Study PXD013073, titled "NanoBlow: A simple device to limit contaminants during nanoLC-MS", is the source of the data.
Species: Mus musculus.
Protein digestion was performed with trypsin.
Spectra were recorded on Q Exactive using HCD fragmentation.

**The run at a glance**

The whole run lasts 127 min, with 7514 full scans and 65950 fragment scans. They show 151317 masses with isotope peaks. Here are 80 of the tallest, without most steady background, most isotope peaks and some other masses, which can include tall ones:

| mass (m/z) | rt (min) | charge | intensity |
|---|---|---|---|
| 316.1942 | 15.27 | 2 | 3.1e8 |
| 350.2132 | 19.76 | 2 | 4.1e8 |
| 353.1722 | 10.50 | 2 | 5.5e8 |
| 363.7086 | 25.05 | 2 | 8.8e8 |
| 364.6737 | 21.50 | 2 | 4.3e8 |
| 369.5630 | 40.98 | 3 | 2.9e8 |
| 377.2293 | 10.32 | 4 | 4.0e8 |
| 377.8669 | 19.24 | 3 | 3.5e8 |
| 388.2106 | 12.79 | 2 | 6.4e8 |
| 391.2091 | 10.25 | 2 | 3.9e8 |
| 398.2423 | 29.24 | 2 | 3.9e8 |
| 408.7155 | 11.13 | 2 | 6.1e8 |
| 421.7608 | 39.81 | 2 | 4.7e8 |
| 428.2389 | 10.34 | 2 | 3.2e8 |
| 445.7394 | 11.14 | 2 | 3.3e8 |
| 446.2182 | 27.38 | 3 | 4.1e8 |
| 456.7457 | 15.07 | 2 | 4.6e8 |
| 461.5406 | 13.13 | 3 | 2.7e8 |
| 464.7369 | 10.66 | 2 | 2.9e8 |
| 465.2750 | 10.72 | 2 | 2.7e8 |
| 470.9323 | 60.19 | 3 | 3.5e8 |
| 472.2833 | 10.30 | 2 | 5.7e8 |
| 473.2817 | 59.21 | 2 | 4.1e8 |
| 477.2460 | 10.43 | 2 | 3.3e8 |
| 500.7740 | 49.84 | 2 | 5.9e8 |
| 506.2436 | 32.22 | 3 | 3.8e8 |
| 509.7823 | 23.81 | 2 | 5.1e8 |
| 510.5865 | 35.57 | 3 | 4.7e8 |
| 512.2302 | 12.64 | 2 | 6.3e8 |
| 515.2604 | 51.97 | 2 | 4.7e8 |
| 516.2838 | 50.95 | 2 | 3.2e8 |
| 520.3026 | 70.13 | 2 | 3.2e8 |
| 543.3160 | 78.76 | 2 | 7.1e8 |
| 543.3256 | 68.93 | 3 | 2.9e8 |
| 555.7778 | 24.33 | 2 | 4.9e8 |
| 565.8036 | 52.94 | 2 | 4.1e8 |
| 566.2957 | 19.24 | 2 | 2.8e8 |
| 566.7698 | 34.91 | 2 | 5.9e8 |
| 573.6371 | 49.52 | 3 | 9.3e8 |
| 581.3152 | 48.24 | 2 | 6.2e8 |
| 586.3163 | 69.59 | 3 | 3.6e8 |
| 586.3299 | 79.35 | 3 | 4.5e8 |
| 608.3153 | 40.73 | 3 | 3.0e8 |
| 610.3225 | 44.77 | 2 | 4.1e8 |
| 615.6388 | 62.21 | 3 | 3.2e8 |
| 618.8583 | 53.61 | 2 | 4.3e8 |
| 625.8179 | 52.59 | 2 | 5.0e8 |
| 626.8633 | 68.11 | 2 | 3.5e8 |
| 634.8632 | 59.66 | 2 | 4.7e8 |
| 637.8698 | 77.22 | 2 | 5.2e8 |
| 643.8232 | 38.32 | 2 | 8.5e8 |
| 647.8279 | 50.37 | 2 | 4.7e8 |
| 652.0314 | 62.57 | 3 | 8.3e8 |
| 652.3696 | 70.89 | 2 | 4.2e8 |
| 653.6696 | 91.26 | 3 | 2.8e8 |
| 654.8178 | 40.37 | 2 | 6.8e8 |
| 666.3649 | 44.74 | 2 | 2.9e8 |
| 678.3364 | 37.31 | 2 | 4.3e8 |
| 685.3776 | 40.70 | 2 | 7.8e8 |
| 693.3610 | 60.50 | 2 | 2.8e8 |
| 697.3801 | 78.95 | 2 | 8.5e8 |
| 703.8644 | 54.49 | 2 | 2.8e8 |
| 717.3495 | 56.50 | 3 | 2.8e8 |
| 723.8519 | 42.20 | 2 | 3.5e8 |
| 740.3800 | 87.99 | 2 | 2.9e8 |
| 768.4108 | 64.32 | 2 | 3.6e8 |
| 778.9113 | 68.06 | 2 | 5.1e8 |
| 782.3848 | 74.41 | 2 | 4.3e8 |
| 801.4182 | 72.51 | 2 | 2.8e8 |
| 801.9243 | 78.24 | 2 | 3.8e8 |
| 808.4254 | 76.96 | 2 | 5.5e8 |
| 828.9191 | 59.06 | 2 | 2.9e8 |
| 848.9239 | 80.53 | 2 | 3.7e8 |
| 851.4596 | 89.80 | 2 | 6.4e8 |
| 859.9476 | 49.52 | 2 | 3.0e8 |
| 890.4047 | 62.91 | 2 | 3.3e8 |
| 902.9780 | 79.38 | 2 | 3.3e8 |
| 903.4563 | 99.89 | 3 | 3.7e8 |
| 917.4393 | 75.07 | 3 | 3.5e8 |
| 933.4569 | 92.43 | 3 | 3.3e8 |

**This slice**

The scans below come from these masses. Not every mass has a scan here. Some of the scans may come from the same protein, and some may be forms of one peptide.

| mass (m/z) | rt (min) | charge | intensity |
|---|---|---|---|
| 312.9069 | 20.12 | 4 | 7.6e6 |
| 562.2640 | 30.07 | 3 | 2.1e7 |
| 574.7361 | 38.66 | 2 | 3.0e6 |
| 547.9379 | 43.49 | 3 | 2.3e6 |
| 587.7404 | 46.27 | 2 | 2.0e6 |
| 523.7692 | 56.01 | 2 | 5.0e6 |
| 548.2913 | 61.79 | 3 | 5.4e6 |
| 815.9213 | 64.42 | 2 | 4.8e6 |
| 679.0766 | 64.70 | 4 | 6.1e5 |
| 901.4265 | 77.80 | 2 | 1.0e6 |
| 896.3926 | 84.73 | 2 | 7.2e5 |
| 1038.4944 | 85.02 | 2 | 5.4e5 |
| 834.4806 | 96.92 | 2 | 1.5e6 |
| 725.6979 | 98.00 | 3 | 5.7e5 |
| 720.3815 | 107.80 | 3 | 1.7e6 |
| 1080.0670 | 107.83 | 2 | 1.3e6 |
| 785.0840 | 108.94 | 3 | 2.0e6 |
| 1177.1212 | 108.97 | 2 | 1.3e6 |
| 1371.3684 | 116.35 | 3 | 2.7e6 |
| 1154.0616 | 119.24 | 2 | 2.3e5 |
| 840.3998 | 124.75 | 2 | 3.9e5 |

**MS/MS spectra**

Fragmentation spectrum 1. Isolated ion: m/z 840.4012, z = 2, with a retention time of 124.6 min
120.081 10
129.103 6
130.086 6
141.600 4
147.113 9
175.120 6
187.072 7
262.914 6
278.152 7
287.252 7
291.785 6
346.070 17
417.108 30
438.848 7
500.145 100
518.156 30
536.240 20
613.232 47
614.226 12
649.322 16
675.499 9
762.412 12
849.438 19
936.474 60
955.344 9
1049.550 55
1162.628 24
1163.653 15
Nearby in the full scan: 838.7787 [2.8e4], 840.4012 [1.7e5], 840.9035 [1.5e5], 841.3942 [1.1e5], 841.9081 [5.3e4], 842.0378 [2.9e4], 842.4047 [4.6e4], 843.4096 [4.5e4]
Proposed sequence: C(pyrocam)SDATLLSSLLEEMK
Confidence in the match: 0.70
Alternatives: something unlisted, probability 0.30
From: AP-3 complex subunit delta-1 (Ap3d1, O54774), if the peptide is right
Identified fragments: 147.11 y_1+ | 278.15 y_2+ | 536.24 y_4+ | 649.32 y_5+ | 762.41 y_6+ | 849.44 y_7+ | 936.47 y_8+ | 1049.55 y_9+ | 1162.63 y_10+ | 346.07 b_3+ | 417.11 b_4+ | 518.16 b_5+ | 129.10 y_1-H2O+ | 130.09 y_1-NH3+ | 500.15 b_5-H2O+ | 613.23 b_6-H2O+ | 187.07 int DA

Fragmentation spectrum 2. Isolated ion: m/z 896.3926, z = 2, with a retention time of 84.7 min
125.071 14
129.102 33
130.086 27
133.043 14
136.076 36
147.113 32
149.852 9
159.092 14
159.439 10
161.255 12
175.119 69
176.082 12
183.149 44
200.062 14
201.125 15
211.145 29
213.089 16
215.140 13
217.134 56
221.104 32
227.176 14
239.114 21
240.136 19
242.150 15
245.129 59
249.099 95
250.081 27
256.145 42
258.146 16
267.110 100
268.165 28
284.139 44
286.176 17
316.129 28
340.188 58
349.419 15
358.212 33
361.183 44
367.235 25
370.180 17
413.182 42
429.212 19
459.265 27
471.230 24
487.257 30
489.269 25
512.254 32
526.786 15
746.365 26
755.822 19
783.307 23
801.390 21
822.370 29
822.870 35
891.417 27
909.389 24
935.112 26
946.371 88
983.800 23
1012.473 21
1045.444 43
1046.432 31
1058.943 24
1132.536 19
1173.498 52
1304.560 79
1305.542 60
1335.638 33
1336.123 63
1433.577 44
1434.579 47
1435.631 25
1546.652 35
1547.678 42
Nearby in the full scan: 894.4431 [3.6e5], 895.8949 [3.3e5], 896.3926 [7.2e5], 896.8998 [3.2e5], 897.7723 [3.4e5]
Proposed sequence: FPLEMQVYC(cam)FDADR at M+1
Confidence in the match: 0.90
From: Receptor-type tyrosine-protein phosphatase zeta (Ptprz1, B9EKR1)
Identified fragments: 175.12 y_1+ | 361.18 y_3+ | 783.31 y_6+ | 946.37 y_7+ | 1045.44 y_8+ | 1173.50 y_9+ | 1304.56 y_10+ | 1433.58 y_11+ | 1546.65 y_12+ | 822.37 y_13++ | 245.13 b_2+ | 358.21 b_3+ | 487.26 b_4+ | 746.37 b_6+ | 217.13 a_2+ | 340.19 int PLE | 471.23 int PLEM | 133.04 immonium C(cam) | 136.08 immonium Y | 822.87 y_13++ iso1 | 1434.58 y_11+ iso1

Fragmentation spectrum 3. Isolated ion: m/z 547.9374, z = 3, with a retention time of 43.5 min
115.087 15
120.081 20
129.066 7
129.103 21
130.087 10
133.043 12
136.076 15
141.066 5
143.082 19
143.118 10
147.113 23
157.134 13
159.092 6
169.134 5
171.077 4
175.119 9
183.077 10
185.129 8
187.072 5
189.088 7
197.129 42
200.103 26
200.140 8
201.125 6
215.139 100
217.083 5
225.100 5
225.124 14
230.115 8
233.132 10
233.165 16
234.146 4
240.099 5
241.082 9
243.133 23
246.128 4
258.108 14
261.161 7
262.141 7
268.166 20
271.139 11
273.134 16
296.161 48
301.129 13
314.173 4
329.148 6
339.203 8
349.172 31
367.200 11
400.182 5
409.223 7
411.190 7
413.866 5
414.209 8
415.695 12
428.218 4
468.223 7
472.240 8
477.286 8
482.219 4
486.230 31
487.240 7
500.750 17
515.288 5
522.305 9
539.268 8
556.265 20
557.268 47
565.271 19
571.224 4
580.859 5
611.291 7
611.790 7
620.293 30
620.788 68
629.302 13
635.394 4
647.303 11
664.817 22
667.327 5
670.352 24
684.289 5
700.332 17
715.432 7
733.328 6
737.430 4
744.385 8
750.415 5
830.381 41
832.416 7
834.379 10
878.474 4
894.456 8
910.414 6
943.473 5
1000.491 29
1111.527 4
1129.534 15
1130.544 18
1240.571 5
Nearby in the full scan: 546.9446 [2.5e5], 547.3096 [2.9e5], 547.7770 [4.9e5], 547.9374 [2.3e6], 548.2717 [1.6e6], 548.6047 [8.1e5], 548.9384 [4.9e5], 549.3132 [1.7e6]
Proposed sequence: ELAAQEGLC(cam)IAHSDK
Confidence in the match: 0.99
From: Metabotropic glutamate receptor 1 (Grm1, P97772)
Identified fragments: 147.11 y_1+ | 262.14 y_2+ | 349.17 y_3+ | 486.23 y_4+ | 557.27 y_5+ | 670.35 y_6+ | 830.38 y_7+ | 415.70 y_7++ | 943.47 y_8+ | 472.24 y_8++ | 1000.49 y_9+ | 500.75 y_9++ | 1129.53 y_10+ | 565.27 y_10++ | 629.30 y_11++ | 664.82 y_12++ | 700.33 y_13++ | 243.13 b_2+ | 314.17 b_3+ | 129.10 y_1-H2O+ | 130.09 y_1-NH3+ | 468.22 y_4-H2O+ | 539.27 y_5-H2O+ | 1111.53 y_10-H2O+ | 556.27 y_10-H2O++ | 1240.57 y_11-NH3+ | 620.29 y_11-H2O++ | 620.79 y_11-NH3++ | 225.12 b_2-H2O+ | 296.16 b_3-H2O+ | 367.20 b_4-H2O+ | 215.14 a_2+ | 115.09 int AA-CO | 143.08 int AA | 157.13 int LA-CO | 185.13 int LA | 187.07 int EG | 200.10 int AQ | 225.10 int HS | 230.12 int QE-CO | 240.10 int QE-H2O | 258.11 int QE | 271.14 int AAQ | 329.15 int AQE | 400.18 int AAQE | 409.22 int IAHS | 428.22 int QEGL | 482.22 int C(cam)IAH | 133.04 immonium C(cam) | 1130.54 y_10+ iso1

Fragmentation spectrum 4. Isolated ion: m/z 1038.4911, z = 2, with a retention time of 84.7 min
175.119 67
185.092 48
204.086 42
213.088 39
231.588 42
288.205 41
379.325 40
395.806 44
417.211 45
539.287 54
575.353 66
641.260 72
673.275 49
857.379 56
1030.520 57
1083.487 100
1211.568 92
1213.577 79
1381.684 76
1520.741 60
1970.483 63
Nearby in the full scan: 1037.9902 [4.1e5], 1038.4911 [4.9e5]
Proposed sequence: LFC(cam)SADAVC(cam)FDVDSTVIR at M+1
Confidence in the match: 0.90
From: Phosphoserine phosphatase (Psph, Q99LS3)
Identified fragments: 175.12 y_1+ | 288.21 y_2+ | 575.35 y_5+ | 1211.57 y_10+ | 1381.68 y_12+

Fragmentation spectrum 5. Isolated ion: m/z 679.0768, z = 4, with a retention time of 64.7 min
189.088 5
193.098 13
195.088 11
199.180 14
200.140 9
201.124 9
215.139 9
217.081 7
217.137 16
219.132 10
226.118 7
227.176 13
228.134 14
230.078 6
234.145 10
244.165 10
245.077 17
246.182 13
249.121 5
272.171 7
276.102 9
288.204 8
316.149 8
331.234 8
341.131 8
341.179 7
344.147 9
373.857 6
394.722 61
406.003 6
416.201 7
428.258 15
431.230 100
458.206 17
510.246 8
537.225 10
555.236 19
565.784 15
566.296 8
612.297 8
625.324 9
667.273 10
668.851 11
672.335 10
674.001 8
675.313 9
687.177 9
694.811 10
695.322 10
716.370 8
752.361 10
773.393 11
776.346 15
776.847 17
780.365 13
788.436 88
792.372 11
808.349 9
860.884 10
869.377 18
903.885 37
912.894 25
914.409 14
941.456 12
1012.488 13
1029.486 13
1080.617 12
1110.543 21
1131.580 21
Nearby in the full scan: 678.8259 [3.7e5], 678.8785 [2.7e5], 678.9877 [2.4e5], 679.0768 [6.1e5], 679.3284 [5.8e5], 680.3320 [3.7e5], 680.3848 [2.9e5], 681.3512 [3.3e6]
Proposed sequence: HGC(cam)SLPSALC(cam)HPAYADSVPTC(cam)VIAK at M+2
Confidence in the match: 0.90
From: Brain-enriched guanylate kinase-associated protein (Begain, Q68EF6)
Identified fragments: 331.23 y_3+ | 788.44 y_7+ | 394.72 y_7++ | 195.09 b_2+ | 555.24 b_5+ | 694.81 b_13++ | 776.35 b_14++ | 869.38 b_16++ | 912.89 b_17++ | 200.14 y_2-H2O+ | 201.12 y_2-NH3+ | 537.23 b_5-H2O+ | 903.89 b_17-H2O++ | 458.21 int C(cam)SLP | 776.85 b_14++ iso1

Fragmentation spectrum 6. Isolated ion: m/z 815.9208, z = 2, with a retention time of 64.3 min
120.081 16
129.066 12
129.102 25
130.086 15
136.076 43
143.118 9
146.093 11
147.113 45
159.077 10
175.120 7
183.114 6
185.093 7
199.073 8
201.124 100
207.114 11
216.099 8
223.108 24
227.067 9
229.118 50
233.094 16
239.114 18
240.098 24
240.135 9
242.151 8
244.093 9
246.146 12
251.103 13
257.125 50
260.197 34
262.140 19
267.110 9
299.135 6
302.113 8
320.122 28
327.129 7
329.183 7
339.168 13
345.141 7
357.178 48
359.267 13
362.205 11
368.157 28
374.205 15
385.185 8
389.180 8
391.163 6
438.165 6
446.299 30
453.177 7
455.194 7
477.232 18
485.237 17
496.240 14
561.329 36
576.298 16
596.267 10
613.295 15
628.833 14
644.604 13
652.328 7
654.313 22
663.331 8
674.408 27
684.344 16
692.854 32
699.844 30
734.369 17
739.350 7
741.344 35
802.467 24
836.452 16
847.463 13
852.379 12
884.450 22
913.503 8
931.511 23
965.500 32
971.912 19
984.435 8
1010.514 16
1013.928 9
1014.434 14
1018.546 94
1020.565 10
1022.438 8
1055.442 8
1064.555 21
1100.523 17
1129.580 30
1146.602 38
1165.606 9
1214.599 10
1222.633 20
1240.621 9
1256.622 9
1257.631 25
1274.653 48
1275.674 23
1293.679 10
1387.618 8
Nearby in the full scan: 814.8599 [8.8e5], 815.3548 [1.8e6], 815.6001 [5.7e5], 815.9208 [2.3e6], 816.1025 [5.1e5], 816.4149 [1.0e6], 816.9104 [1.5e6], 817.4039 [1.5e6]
Proposed sequence: DLQQQSEQLDSVLK
Confidence in the match: 0.99
From: Synaptosomal-associated protein 47 (Snap47, Q8R570)
Identified fragments: 147.11 y_1+ | 260.20 y_2+ | 359.27 y_3+ | 446.30 y_4+ | 561.33 y_5+ | 674.41 y_6+ | 802.47 y_7+ | 931.51 y_8+ | 1018.55 y_9+ | 1146.60 y_10+ | 1274.65 y_11+ | 229.12 b_2+ | 357.18 b_3+ | 485.24 b_4+ | 613.30 b_5+ | 129.10 y_1-H2O+ | 130.09 y_1-NH3+ | 913.50 y_8-H2O+ | 1129.58 y_10-NH3+ | 1257.63 y_11-NH3+ | 628.83 y_11-H2O++ | 692.85 y_12-H2O++ | 339.17 b_3-H2O+ | 596.27 b_5-NH3+ | 201.12 a_2+ | 329.18 a_3+ | 216.10 int QS | 242.15 int LQ | 257.13 int QQ | 327.13 int QSE-H2O | 345.14 int QSE | 385.19 int QQQ
Likely also present: YAPSGFYIASGDISGK, charge 2, m/z 816.90; its peaks: 576.30 y_6+ | 663.33 y_7+ | 734.37 y_8+ | 1010.51 y_10+

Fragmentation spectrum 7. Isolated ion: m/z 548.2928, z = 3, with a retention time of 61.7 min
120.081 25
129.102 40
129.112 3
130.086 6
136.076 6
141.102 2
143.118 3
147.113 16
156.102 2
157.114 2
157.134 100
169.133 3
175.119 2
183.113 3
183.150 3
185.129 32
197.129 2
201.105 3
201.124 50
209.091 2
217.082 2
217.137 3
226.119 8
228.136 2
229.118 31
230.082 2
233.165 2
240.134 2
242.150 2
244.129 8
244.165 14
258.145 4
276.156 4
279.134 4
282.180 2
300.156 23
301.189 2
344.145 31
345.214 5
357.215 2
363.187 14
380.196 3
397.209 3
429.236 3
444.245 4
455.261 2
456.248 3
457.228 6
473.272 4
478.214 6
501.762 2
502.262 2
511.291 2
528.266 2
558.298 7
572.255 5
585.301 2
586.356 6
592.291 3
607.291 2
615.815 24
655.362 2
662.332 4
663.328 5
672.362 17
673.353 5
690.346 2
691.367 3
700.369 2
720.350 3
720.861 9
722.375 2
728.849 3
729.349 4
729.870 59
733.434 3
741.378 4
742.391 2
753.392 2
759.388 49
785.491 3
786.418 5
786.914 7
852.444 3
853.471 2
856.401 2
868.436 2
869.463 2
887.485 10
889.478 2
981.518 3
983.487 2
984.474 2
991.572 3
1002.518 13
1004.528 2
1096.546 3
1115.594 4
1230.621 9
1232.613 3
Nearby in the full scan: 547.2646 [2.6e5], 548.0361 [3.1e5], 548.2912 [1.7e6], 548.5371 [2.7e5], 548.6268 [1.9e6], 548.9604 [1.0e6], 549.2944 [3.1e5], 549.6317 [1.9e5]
Proposed sequence: ALDIDLDKPLADSEK
Confidence in the match: 0.99
From: AP-3 complex subunit delta-1 (Ap3d1, O54774)
Identified fragments: 147.11 y_1+ | 276.16 y_2+ | 363.19 y_3+ | 478.21 y_4+ | 662.33 y_6+ | 759.39 y_7+ | 380.20 y_7++ | 887.49 y_8+ | 444.25 y_8++ | 1002.52 y_9+ | 501.76 y_9++ | 1115.59 y_10+ | 558.30 y_10++ | 1230.62 y_11+ | 615.82 y_11++ | 672.36 y_12++ | 729.87 y_13++ | 786.42 y_14++ | 185.13 b_2+ | 300.16 b_3+ | 528.27 b_5+ | 981.52 b_9+ | 129.10 y_1-H2O+ | 130.09 y_1-NH3+ | 258.15 y_2-H2O+ | 741.38 y_7-H2O+ | 720.86 y_13-H2O++ | 157.13 a_2+ | 201.12 int LD-CO | 217.08 int SE | 229.12 int LD | 244.13 int DK | 282.18 int PLA | 344.15 int DID | 357.22 int LDK | 397.21 int PLAD | 457.23 int LDID | 786.91 y_14++ iso1

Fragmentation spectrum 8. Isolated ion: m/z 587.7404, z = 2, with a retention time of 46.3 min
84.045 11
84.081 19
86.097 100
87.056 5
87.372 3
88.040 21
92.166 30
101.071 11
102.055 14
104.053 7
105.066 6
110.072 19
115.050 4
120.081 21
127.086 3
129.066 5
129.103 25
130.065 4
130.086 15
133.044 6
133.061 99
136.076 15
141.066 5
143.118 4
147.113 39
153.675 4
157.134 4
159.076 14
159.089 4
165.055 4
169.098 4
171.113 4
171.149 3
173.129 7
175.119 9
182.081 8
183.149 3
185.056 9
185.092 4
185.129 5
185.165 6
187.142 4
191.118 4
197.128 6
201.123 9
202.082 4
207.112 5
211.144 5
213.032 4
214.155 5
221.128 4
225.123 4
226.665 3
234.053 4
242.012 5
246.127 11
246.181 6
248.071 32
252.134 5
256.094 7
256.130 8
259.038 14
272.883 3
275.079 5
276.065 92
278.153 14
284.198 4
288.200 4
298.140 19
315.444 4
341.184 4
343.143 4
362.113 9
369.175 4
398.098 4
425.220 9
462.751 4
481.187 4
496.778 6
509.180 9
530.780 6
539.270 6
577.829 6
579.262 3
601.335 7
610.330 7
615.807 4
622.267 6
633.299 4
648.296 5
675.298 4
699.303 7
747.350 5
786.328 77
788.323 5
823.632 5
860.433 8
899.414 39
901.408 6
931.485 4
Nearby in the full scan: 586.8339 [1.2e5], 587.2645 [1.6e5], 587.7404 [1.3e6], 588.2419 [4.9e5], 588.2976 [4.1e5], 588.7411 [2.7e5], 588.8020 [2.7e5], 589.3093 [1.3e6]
Proposed sequence: DC(cam)ISC(cam)NFMK
Confidence in the match: 0.99
From: Inactive dipeptidyl peptidase 10 (Dpp10, Q6NXK7)
Identified fragments: 147.11 y_1+ | 278.15 y_2+ | 425.22 y_3+ | 539.27 y_4+ | 699.30 y_5+ | 786.33 y_6+ | 899.41 y_7+ | 276.07 b_2+ | 129.10 y_1-H2O+ | 130.09 y_1-NH3+ | 88.04 a_1+ | 248.07 a_2+ | 173.13 int IS-CO | 201.12 int IS | 275.08 int C(cam)N | 362.11 int SC(cam)N | 509.18 int SC(cam)NF | 84.08 immonium K-NH3 | 86.10 immonium L/I | 87.06 immonium N | 104.05 immonium M | 120.08 immonium F | 133.04 immonium C(cam)

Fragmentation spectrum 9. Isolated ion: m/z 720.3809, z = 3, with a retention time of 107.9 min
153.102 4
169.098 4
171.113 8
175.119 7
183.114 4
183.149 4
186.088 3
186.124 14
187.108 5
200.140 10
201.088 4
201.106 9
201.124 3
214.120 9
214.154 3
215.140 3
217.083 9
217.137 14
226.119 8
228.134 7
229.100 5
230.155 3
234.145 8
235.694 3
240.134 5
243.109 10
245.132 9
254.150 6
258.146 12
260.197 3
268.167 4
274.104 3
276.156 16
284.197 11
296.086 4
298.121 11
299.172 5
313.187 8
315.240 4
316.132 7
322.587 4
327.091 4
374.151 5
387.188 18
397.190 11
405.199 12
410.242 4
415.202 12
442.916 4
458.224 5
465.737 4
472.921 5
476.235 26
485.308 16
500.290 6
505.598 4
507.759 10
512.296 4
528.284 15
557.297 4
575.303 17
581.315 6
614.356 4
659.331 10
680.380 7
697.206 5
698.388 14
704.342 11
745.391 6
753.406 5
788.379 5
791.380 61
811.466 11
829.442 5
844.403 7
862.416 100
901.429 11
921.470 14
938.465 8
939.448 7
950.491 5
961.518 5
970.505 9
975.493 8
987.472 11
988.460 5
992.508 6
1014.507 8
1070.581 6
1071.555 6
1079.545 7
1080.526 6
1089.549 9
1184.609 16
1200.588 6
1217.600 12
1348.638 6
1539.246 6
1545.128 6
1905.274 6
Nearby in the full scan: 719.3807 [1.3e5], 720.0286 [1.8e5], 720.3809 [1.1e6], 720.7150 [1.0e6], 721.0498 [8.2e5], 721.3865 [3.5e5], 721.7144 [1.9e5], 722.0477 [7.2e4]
Proposed sequence: LGIPMSVLMGANIASEVAEEK
Confidence in the match: 0.99
From: Glycerol-3-phosphate dehydrogenase [NAD(+)], cytoplasmic (Gpd1, P13707)
Identified fragments: 276.16 y_2+ | 405.20 y_3+ | 476.24 y_4+ | 575.30 y_5+ | 704.34 y_6+ | 791.38 y_7+ | 862.42 y_8+ | 975.49 y_9+ | 1089.55 y_10+ | 1217.60 y_12+ | 1348.64 y_13+ | 938.47 y_18++ | 171.11 b_2+ | 284.20 b_3+ | 512.30 b_5+ | 698.39 b_7+ | 811.47 b_8+ | 1070.58 b_11+ | 1184.61 b_12+ | 258.15 y_2-H2O+ | 387.19 y_3-H2O+ | 458.22 y_4-H2O+ | 557.30 y_5-H2O+ | 844.40 y_8-H2O+ | 1200.59 y_12-NH3+ | 1014.51 y_20-H2O++ | 153.10 b_2-H2O+ | 581.32 b_6-H2O+ | 680.38 b_7-H2O+ | 169.10 int SV-H2O | 186.09 int AN | 187.11 int SV | 200.14 int NI-CO | 201.09 int AE | 201.11 int PM-CO | 217.08 int SE | 217.14 int LM-CO | 228.13 int NI | 229.10 int PM | 243.11 int GAN | 245.13 int LM | 268.17 int GIP | 298.12 int PMS-H2O | 299.17 int ANI | 316.13 int PMS | 374.15 int MGAN | 415.20 int PMSV | 528.28 int PMSVL | 659.33 int PMSVLM

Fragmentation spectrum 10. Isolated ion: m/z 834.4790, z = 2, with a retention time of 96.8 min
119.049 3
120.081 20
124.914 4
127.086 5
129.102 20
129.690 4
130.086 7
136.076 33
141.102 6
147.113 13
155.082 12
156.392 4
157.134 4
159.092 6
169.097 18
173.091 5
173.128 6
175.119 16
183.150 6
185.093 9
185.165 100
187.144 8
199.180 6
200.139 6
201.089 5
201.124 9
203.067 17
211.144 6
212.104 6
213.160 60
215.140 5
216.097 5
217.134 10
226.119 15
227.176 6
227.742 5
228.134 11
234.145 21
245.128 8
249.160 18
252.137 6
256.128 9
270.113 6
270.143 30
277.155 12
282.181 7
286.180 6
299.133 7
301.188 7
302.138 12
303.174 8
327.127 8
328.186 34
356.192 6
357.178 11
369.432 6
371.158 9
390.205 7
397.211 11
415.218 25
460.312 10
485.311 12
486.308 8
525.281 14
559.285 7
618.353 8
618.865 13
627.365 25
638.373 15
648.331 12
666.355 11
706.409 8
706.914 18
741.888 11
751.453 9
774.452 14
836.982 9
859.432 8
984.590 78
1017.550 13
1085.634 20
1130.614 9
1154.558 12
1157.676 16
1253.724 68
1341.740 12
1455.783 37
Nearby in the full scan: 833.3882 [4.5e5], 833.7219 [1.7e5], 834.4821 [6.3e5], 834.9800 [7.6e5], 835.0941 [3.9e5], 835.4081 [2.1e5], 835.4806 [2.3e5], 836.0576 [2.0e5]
Proposed sequence: LVDSPATPIWQLISK
Confidence in the match: 0.99
From: Ubiquitin-like protein 4A (Ubl4a, P21126)
Identified fragments: 147.11 y_1+ | 234.15 y_2+ | 460.31 y_4+ | 774.45 y_6+ | 984.59 y_8+ | 1085.63 y_9+ | 1253.72 y_11+ | 627.37 y_11++ | 1455.78 y_13+ | 213.16 b_2+ | 328.19 b_3+ | 415.22 b_4+ | 129.10 y_1-H2O+ | 130.09 y_1-NH3+ | 397.21 b_4-H2O+ | 185.17 a_2+ | 141.10 int PA-CO | 155.08 int AT-H2O | 169.10 int PA | 173.09 int AT | 173.13 int IS-CO | 183.15 int PI-CO | 185.09 int SP | 199.18 int LI-CO | 201.12 int IS | 203.07 int DS | 211.14 int PI | 227.18 int LI | 256.13 int SPA | 270.14 int PAT | 357.18 int SPAT | 371.16 int DSPA | 525.28 int PIWQ | 751.45 int PIWQLI | 159.09 immonium W

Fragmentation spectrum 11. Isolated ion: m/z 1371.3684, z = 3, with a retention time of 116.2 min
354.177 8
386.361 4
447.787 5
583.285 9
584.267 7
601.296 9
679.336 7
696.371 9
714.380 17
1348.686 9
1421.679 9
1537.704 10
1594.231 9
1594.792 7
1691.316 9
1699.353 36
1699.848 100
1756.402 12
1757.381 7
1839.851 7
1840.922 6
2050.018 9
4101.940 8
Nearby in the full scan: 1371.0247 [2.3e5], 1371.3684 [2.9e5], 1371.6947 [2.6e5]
Proposed sequence: NGSITQIPILTMPNDDITHPIPDLTGYITEGQ(deam)IYVDR
Confidence in the match: 0.25
Alternatives: NGSITQIPILTMPN(deam)DDITHPIPDLTGYITEGQIYVDR, probability 0.15; something unlisted, probability 0.60
From: V-type proton ATPase subunit B, brain isoform (Atp6v1b2, P62814), if the peptide is right
Identified fragments under the best match: 679.34 y_11++ | 1840.92 y_16+ | 1594.79 y_28++ | 1699.85 y_30++ | 1756.40 y_31++ | 601.30 b_6+ | 714.38 b_7+ | 1691.32 y_30-NH3++ | 354.18 b_4-H2O+ | 583.29 b_6-H2O+ | 584.27 b_6-NH3+ | 696.37 b_7-H2O+

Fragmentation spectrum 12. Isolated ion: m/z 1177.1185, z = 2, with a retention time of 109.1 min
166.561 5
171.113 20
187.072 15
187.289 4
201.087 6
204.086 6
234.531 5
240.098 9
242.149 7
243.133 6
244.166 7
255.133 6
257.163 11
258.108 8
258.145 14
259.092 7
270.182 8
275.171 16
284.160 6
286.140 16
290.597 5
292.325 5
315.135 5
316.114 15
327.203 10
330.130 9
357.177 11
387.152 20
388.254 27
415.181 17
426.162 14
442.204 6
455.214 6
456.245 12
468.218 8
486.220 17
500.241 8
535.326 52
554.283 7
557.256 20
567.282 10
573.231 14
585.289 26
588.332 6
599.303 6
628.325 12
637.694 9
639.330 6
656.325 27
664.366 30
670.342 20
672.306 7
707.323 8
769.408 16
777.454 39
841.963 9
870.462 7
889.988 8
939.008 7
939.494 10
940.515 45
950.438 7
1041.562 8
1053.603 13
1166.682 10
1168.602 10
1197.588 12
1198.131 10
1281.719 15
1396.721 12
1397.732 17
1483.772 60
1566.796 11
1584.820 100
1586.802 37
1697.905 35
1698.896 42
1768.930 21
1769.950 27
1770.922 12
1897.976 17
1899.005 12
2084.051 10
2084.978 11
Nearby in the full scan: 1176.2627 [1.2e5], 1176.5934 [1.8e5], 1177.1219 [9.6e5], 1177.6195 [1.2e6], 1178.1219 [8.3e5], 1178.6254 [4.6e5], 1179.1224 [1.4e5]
Proposed sequence: AVVGEEALTSDDLLYLEFLQK
Confidence in the match: 0.99
From: V-type proton ATPase subunit B, brain isoform (Atp6v1b2, P62814)
Identified fragments: 275.17 y_2+ | 388.25 y_3+ | 535.33 y_4+ | 664.37 y_5+ | 777.45 y_6+ | 940.52 y_7+ | 1053.60 y_8+ | 1166.68 y_9+ | 1281.72 y_10+ | 1396.72 y_11+ | 1483.77 y_12+ | 1584.82 y_13+ | 1697.91 y_14+ | 1768.93 y_15+ | 1897.98 y_16+ | 2084.05 y_18+ | 171.11 b_2+ | 270.18 b_3+ | 327.20 b_4+ | 456.25 b_5+ | 585.29 b_6+ | 656.33 b_7+ | 769.41 b_8+ | 870.46 b_9+ | 257.16 y_2-H2O+ | 258.15 y_2-NH3+ | 1566.80 y_13-H2O+ | 567.28 b_6-H2O+ | 1168.60 precursor-NH3++ | 187.07 int GE | 201.09 int EA | 242.15 int LQ | 243.13 int LE | 259.09 int EE | 286.14 int VGE | 316.11 int GEE | 330.13 int EEA | 387.15 int GEEA | 415.18 int VGEE | 1397.73 y_11+ iso1 | 1698.90 y_14+ iso1

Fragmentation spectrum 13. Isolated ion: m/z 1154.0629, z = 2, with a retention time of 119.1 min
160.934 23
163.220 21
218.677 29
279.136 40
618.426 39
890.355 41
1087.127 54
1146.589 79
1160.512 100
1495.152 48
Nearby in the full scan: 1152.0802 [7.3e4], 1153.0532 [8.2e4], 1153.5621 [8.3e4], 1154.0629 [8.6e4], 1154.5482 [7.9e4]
Proposed sequence: no reliable match

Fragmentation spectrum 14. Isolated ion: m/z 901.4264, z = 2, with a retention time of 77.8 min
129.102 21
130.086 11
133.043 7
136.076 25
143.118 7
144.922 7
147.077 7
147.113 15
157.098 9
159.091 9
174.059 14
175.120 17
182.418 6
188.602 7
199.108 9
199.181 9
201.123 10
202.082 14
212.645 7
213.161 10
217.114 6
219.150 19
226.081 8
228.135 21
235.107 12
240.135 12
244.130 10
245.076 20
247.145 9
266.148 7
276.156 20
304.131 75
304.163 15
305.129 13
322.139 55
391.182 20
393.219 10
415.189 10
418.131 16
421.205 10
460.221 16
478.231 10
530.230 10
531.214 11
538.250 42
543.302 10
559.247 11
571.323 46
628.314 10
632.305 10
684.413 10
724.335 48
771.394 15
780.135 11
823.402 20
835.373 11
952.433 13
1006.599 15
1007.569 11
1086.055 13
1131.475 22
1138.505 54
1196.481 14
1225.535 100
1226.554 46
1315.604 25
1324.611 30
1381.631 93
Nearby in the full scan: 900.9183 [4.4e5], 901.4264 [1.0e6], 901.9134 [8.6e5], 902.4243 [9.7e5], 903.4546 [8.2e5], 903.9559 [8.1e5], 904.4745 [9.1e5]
Proposed sequence: SSFVGVSGEEVWFDEK
Confidence in the match: 0.99
From: Metabotropic glutamate receptor 1 (Grm1, P97772)
Identified fragments: 147.11 y_1+ | 276.16 y_2+ | 391.18 y_3+ | 538.25 y_4+ | 724.34 y_5+ | 823.40 y_6+ | 952.43 y_7+ | 1138.51 y_9+ | 1225.54 y_10+ | 1324.61 y_11+ | 1381.63 y_12+ | 322.14 b_3+ | 421.21 b_4+ | 478.23 b_5+ | 129.10 y_1-H2O+ | 130.09 y_1-NH3+ | 304.13 b_3-H2O+ | 460.22 b_5-H2O+ | 147.08 a_2+ | 157.10 int VG | 219.15 int FV-CO | 235.11 int SF | 244.13 int GVS | 245.08 int DE | 247.15 int FV | 304.16 int FVG | 159.09 immonium W

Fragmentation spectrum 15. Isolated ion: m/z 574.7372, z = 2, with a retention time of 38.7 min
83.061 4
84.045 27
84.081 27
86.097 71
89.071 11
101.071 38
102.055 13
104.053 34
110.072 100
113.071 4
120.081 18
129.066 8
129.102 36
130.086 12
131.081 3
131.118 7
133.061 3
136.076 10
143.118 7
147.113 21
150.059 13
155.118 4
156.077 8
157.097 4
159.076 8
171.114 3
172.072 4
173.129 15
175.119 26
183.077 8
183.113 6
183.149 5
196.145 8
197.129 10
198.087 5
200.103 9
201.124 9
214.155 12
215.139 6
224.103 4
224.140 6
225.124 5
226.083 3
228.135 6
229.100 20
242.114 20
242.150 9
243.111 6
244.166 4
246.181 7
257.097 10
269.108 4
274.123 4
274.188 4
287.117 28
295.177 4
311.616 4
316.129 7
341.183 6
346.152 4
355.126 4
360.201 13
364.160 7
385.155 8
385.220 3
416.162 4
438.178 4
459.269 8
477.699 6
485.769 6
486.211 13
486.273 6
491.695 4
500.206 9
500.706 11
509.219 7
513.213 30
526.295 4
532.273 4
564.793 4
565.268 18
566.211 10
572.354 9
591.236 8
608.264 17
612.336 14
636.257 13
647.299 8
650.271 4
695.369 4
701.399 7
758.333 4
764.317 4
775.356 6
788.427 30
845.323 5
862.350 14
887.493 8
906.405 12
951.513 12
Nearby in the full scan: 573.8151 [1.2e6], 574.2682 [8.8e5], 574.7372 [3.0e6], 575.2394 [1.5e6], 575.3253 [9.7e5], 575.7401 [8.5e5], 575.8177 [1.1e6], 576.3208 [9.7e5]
Proposed sequence: C(pyrocam)LQNHPEHM
Confidence in the match: 0.75
Alternatives: something unlisted, probability 0.25
From: Glycerol-3-phosphate dehydrogenase [NAD(+)], cytoplasmic (Gpd1, P13707), if the peptide is right
Identified fragments: 150.06 y_1+ | 287.12 y_2+ | 416.16 y_3+ | 513.21 y_4+ | 650.27 y_5+ | 764.32 y_6+ | 257.10 b_2+ | 385.16 b_3+ | 636.26 b_5+ | 862.35 b_7+ | 500.21 b_8++ | 269.11 y_2-H2O+ | 438.18 y_7-NH3++ | 845.32 b_7-NH3+ | 491.70 b_8-NH3++ | 229.10 a_2+ | 608.26 a_5+ | 346.15 int HPE-H2O | 364.16 int HPE | 84.05 immonium E-H2O | 86.10 immonium L/I | 101.07 immonium Q | 102.06 immonium E | 104.05 immonium M | 110.07 immonium H | 500.71 b_8++ iso1

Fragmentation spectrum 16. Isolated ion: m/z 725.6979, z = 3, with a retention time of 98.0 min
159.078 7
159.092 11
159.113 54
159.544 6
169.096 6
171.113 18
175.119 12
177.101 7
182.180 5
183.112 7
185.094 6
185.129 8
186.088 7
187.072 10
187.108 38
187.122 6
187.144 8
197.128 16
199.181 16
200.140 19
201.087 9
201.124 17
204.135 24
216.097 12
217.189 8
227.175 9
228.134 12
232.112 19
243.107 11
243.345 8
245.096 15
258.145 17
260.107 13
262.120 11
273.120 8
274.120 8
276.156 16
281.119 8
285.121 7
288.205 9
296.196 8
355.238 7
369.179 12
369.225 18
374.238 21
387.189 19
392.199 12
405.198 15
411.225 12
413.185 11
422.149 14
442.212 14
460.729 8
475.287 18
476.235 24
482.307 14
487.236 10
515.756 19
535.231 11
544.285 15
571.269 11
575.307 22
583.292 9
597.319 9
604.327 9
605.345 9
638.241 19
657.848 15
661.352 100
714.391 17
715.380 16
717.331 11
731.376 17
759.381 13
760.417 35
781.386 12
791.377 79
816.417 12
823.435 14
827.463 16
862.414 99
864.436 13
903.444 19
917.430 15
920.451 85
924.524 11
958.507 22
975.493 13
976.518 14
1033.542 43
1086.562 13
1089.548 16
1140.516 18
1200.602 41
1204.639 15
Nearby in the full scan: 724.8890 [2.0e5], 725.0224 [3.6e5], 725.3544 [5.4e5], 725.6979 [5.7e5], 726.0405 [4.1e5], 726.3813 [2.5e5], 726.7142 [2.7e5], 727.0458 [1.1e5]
Compared with scan 9, this peptide measures about 15.95 Da heavier. Recurring here: that scan's y_2+, y_3+, y_4+, y_5+, y_7+, y_8+, y_9+ and y_10+.
Proposed sequence: LGIPM(ox)SVLMGANIASEVAEEK
Confidence in the match: 0.90
From: Glycerol-3-phosphate dehydrogenase [NAD(+)], cytoplasmic (Gpd1, P13707)
Identified fragments: 276.16 y_2+ | 405.20 y_3+ | 476.24 y_4+ | 575.31 y_5+ | 791.38 y_7+ | 862.41 y_8+ | 975.49 y_9+ | 1089.55 y_10+ | 731.38 y_14++ | 171.11 b_2+ | 714.39 b_7+ | 827.46 b_8+ | 958.51 b_9+ | 1086.56 b_11+ | 1200.60 b_12+ | 258.15 y_2-H2O+ | 387.19 y_3-H2O+ | 243.11 int GAN | 260.11 int MGA

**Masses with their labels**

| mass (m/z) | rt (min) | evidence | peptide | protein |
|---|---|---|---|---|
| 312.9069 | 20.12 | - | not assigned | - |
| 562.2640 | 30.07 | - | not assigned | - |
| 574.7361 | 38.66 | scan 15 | C(pyrocam)LQNHPEHM (uncertain) | Gpd1, if the peptide is right |
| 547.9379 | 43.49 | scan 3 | ELAAQEGLC(cam)IAHSDK | Grm1 |
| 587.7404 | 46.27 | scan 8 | DC(cam)ISC(cam)NFMK | Dpp10 |
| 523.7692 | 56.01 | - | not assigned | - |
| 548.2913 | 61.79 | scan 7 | ALDIDLDKPLADSEK | Ap3d1 |
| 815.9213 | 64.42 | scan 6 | DLQQQSEQLDSVLK | Snap47 |
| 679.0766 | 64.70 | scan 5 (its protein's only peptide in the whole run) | HGC(cam)SLPSALC(cam)HPAYADSVPTC(cam)VIAK at M+2 | Begain (rests on one peptide) |
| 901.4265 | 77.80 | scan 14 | SSFVGVSGEEVWFDEK | Grm1 |
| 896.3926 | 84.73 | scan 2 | FPLEMQVYC(cam)FDADR at M+1 | Ptprz1 |
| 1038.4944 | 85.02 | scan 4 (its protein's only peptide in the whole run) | LFC(cam)SADAVC(cam)FDVDSTVIR at M+1 | Psph (rests on one peptide) |
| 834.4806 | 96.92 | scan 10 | LVDSPATPIWQLISK | Ubl4a |
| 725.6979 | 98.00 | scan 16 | LGIPM(ox)SVLMGANIASEVAEEK | Gpd1 |
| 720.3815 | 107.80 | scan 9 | LGIPMSVLMGANIASEVAEEK | Gpd1 |
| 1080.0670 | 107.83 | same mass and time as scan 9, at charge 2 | LGIPMSVLMGANIASEVAEEK | Gpd1 |
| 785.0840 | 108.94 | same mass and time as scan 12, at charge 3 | AVVGEEALTSDDLLYLEFLQK | Atp6v1b2 |
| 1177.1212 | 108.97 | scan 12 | AVVGEEALTSDDLLYLEFLQK | Atp6v1b2 |
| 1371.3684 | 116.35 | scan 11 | NGSITQIPILTMPNDDITHPIPDLTGYITEGQ(deam)IYVDR (only a guess) | Atp6v1b2, if the peptide is right |
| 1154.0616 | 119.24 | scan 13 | not assigned | - |
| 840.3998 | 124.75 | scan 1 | C(pyrocam)SDATLLSSLLEEMK (uncertain) | Ap3d1, if the peptide is right |

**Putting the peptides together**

- Scans 3 and 14: 2 peptides of Metabotropic glutamate receptor 1 (Grm1, P97772). These scans cover residues 246-260 and 457-472 of its 1199 residues.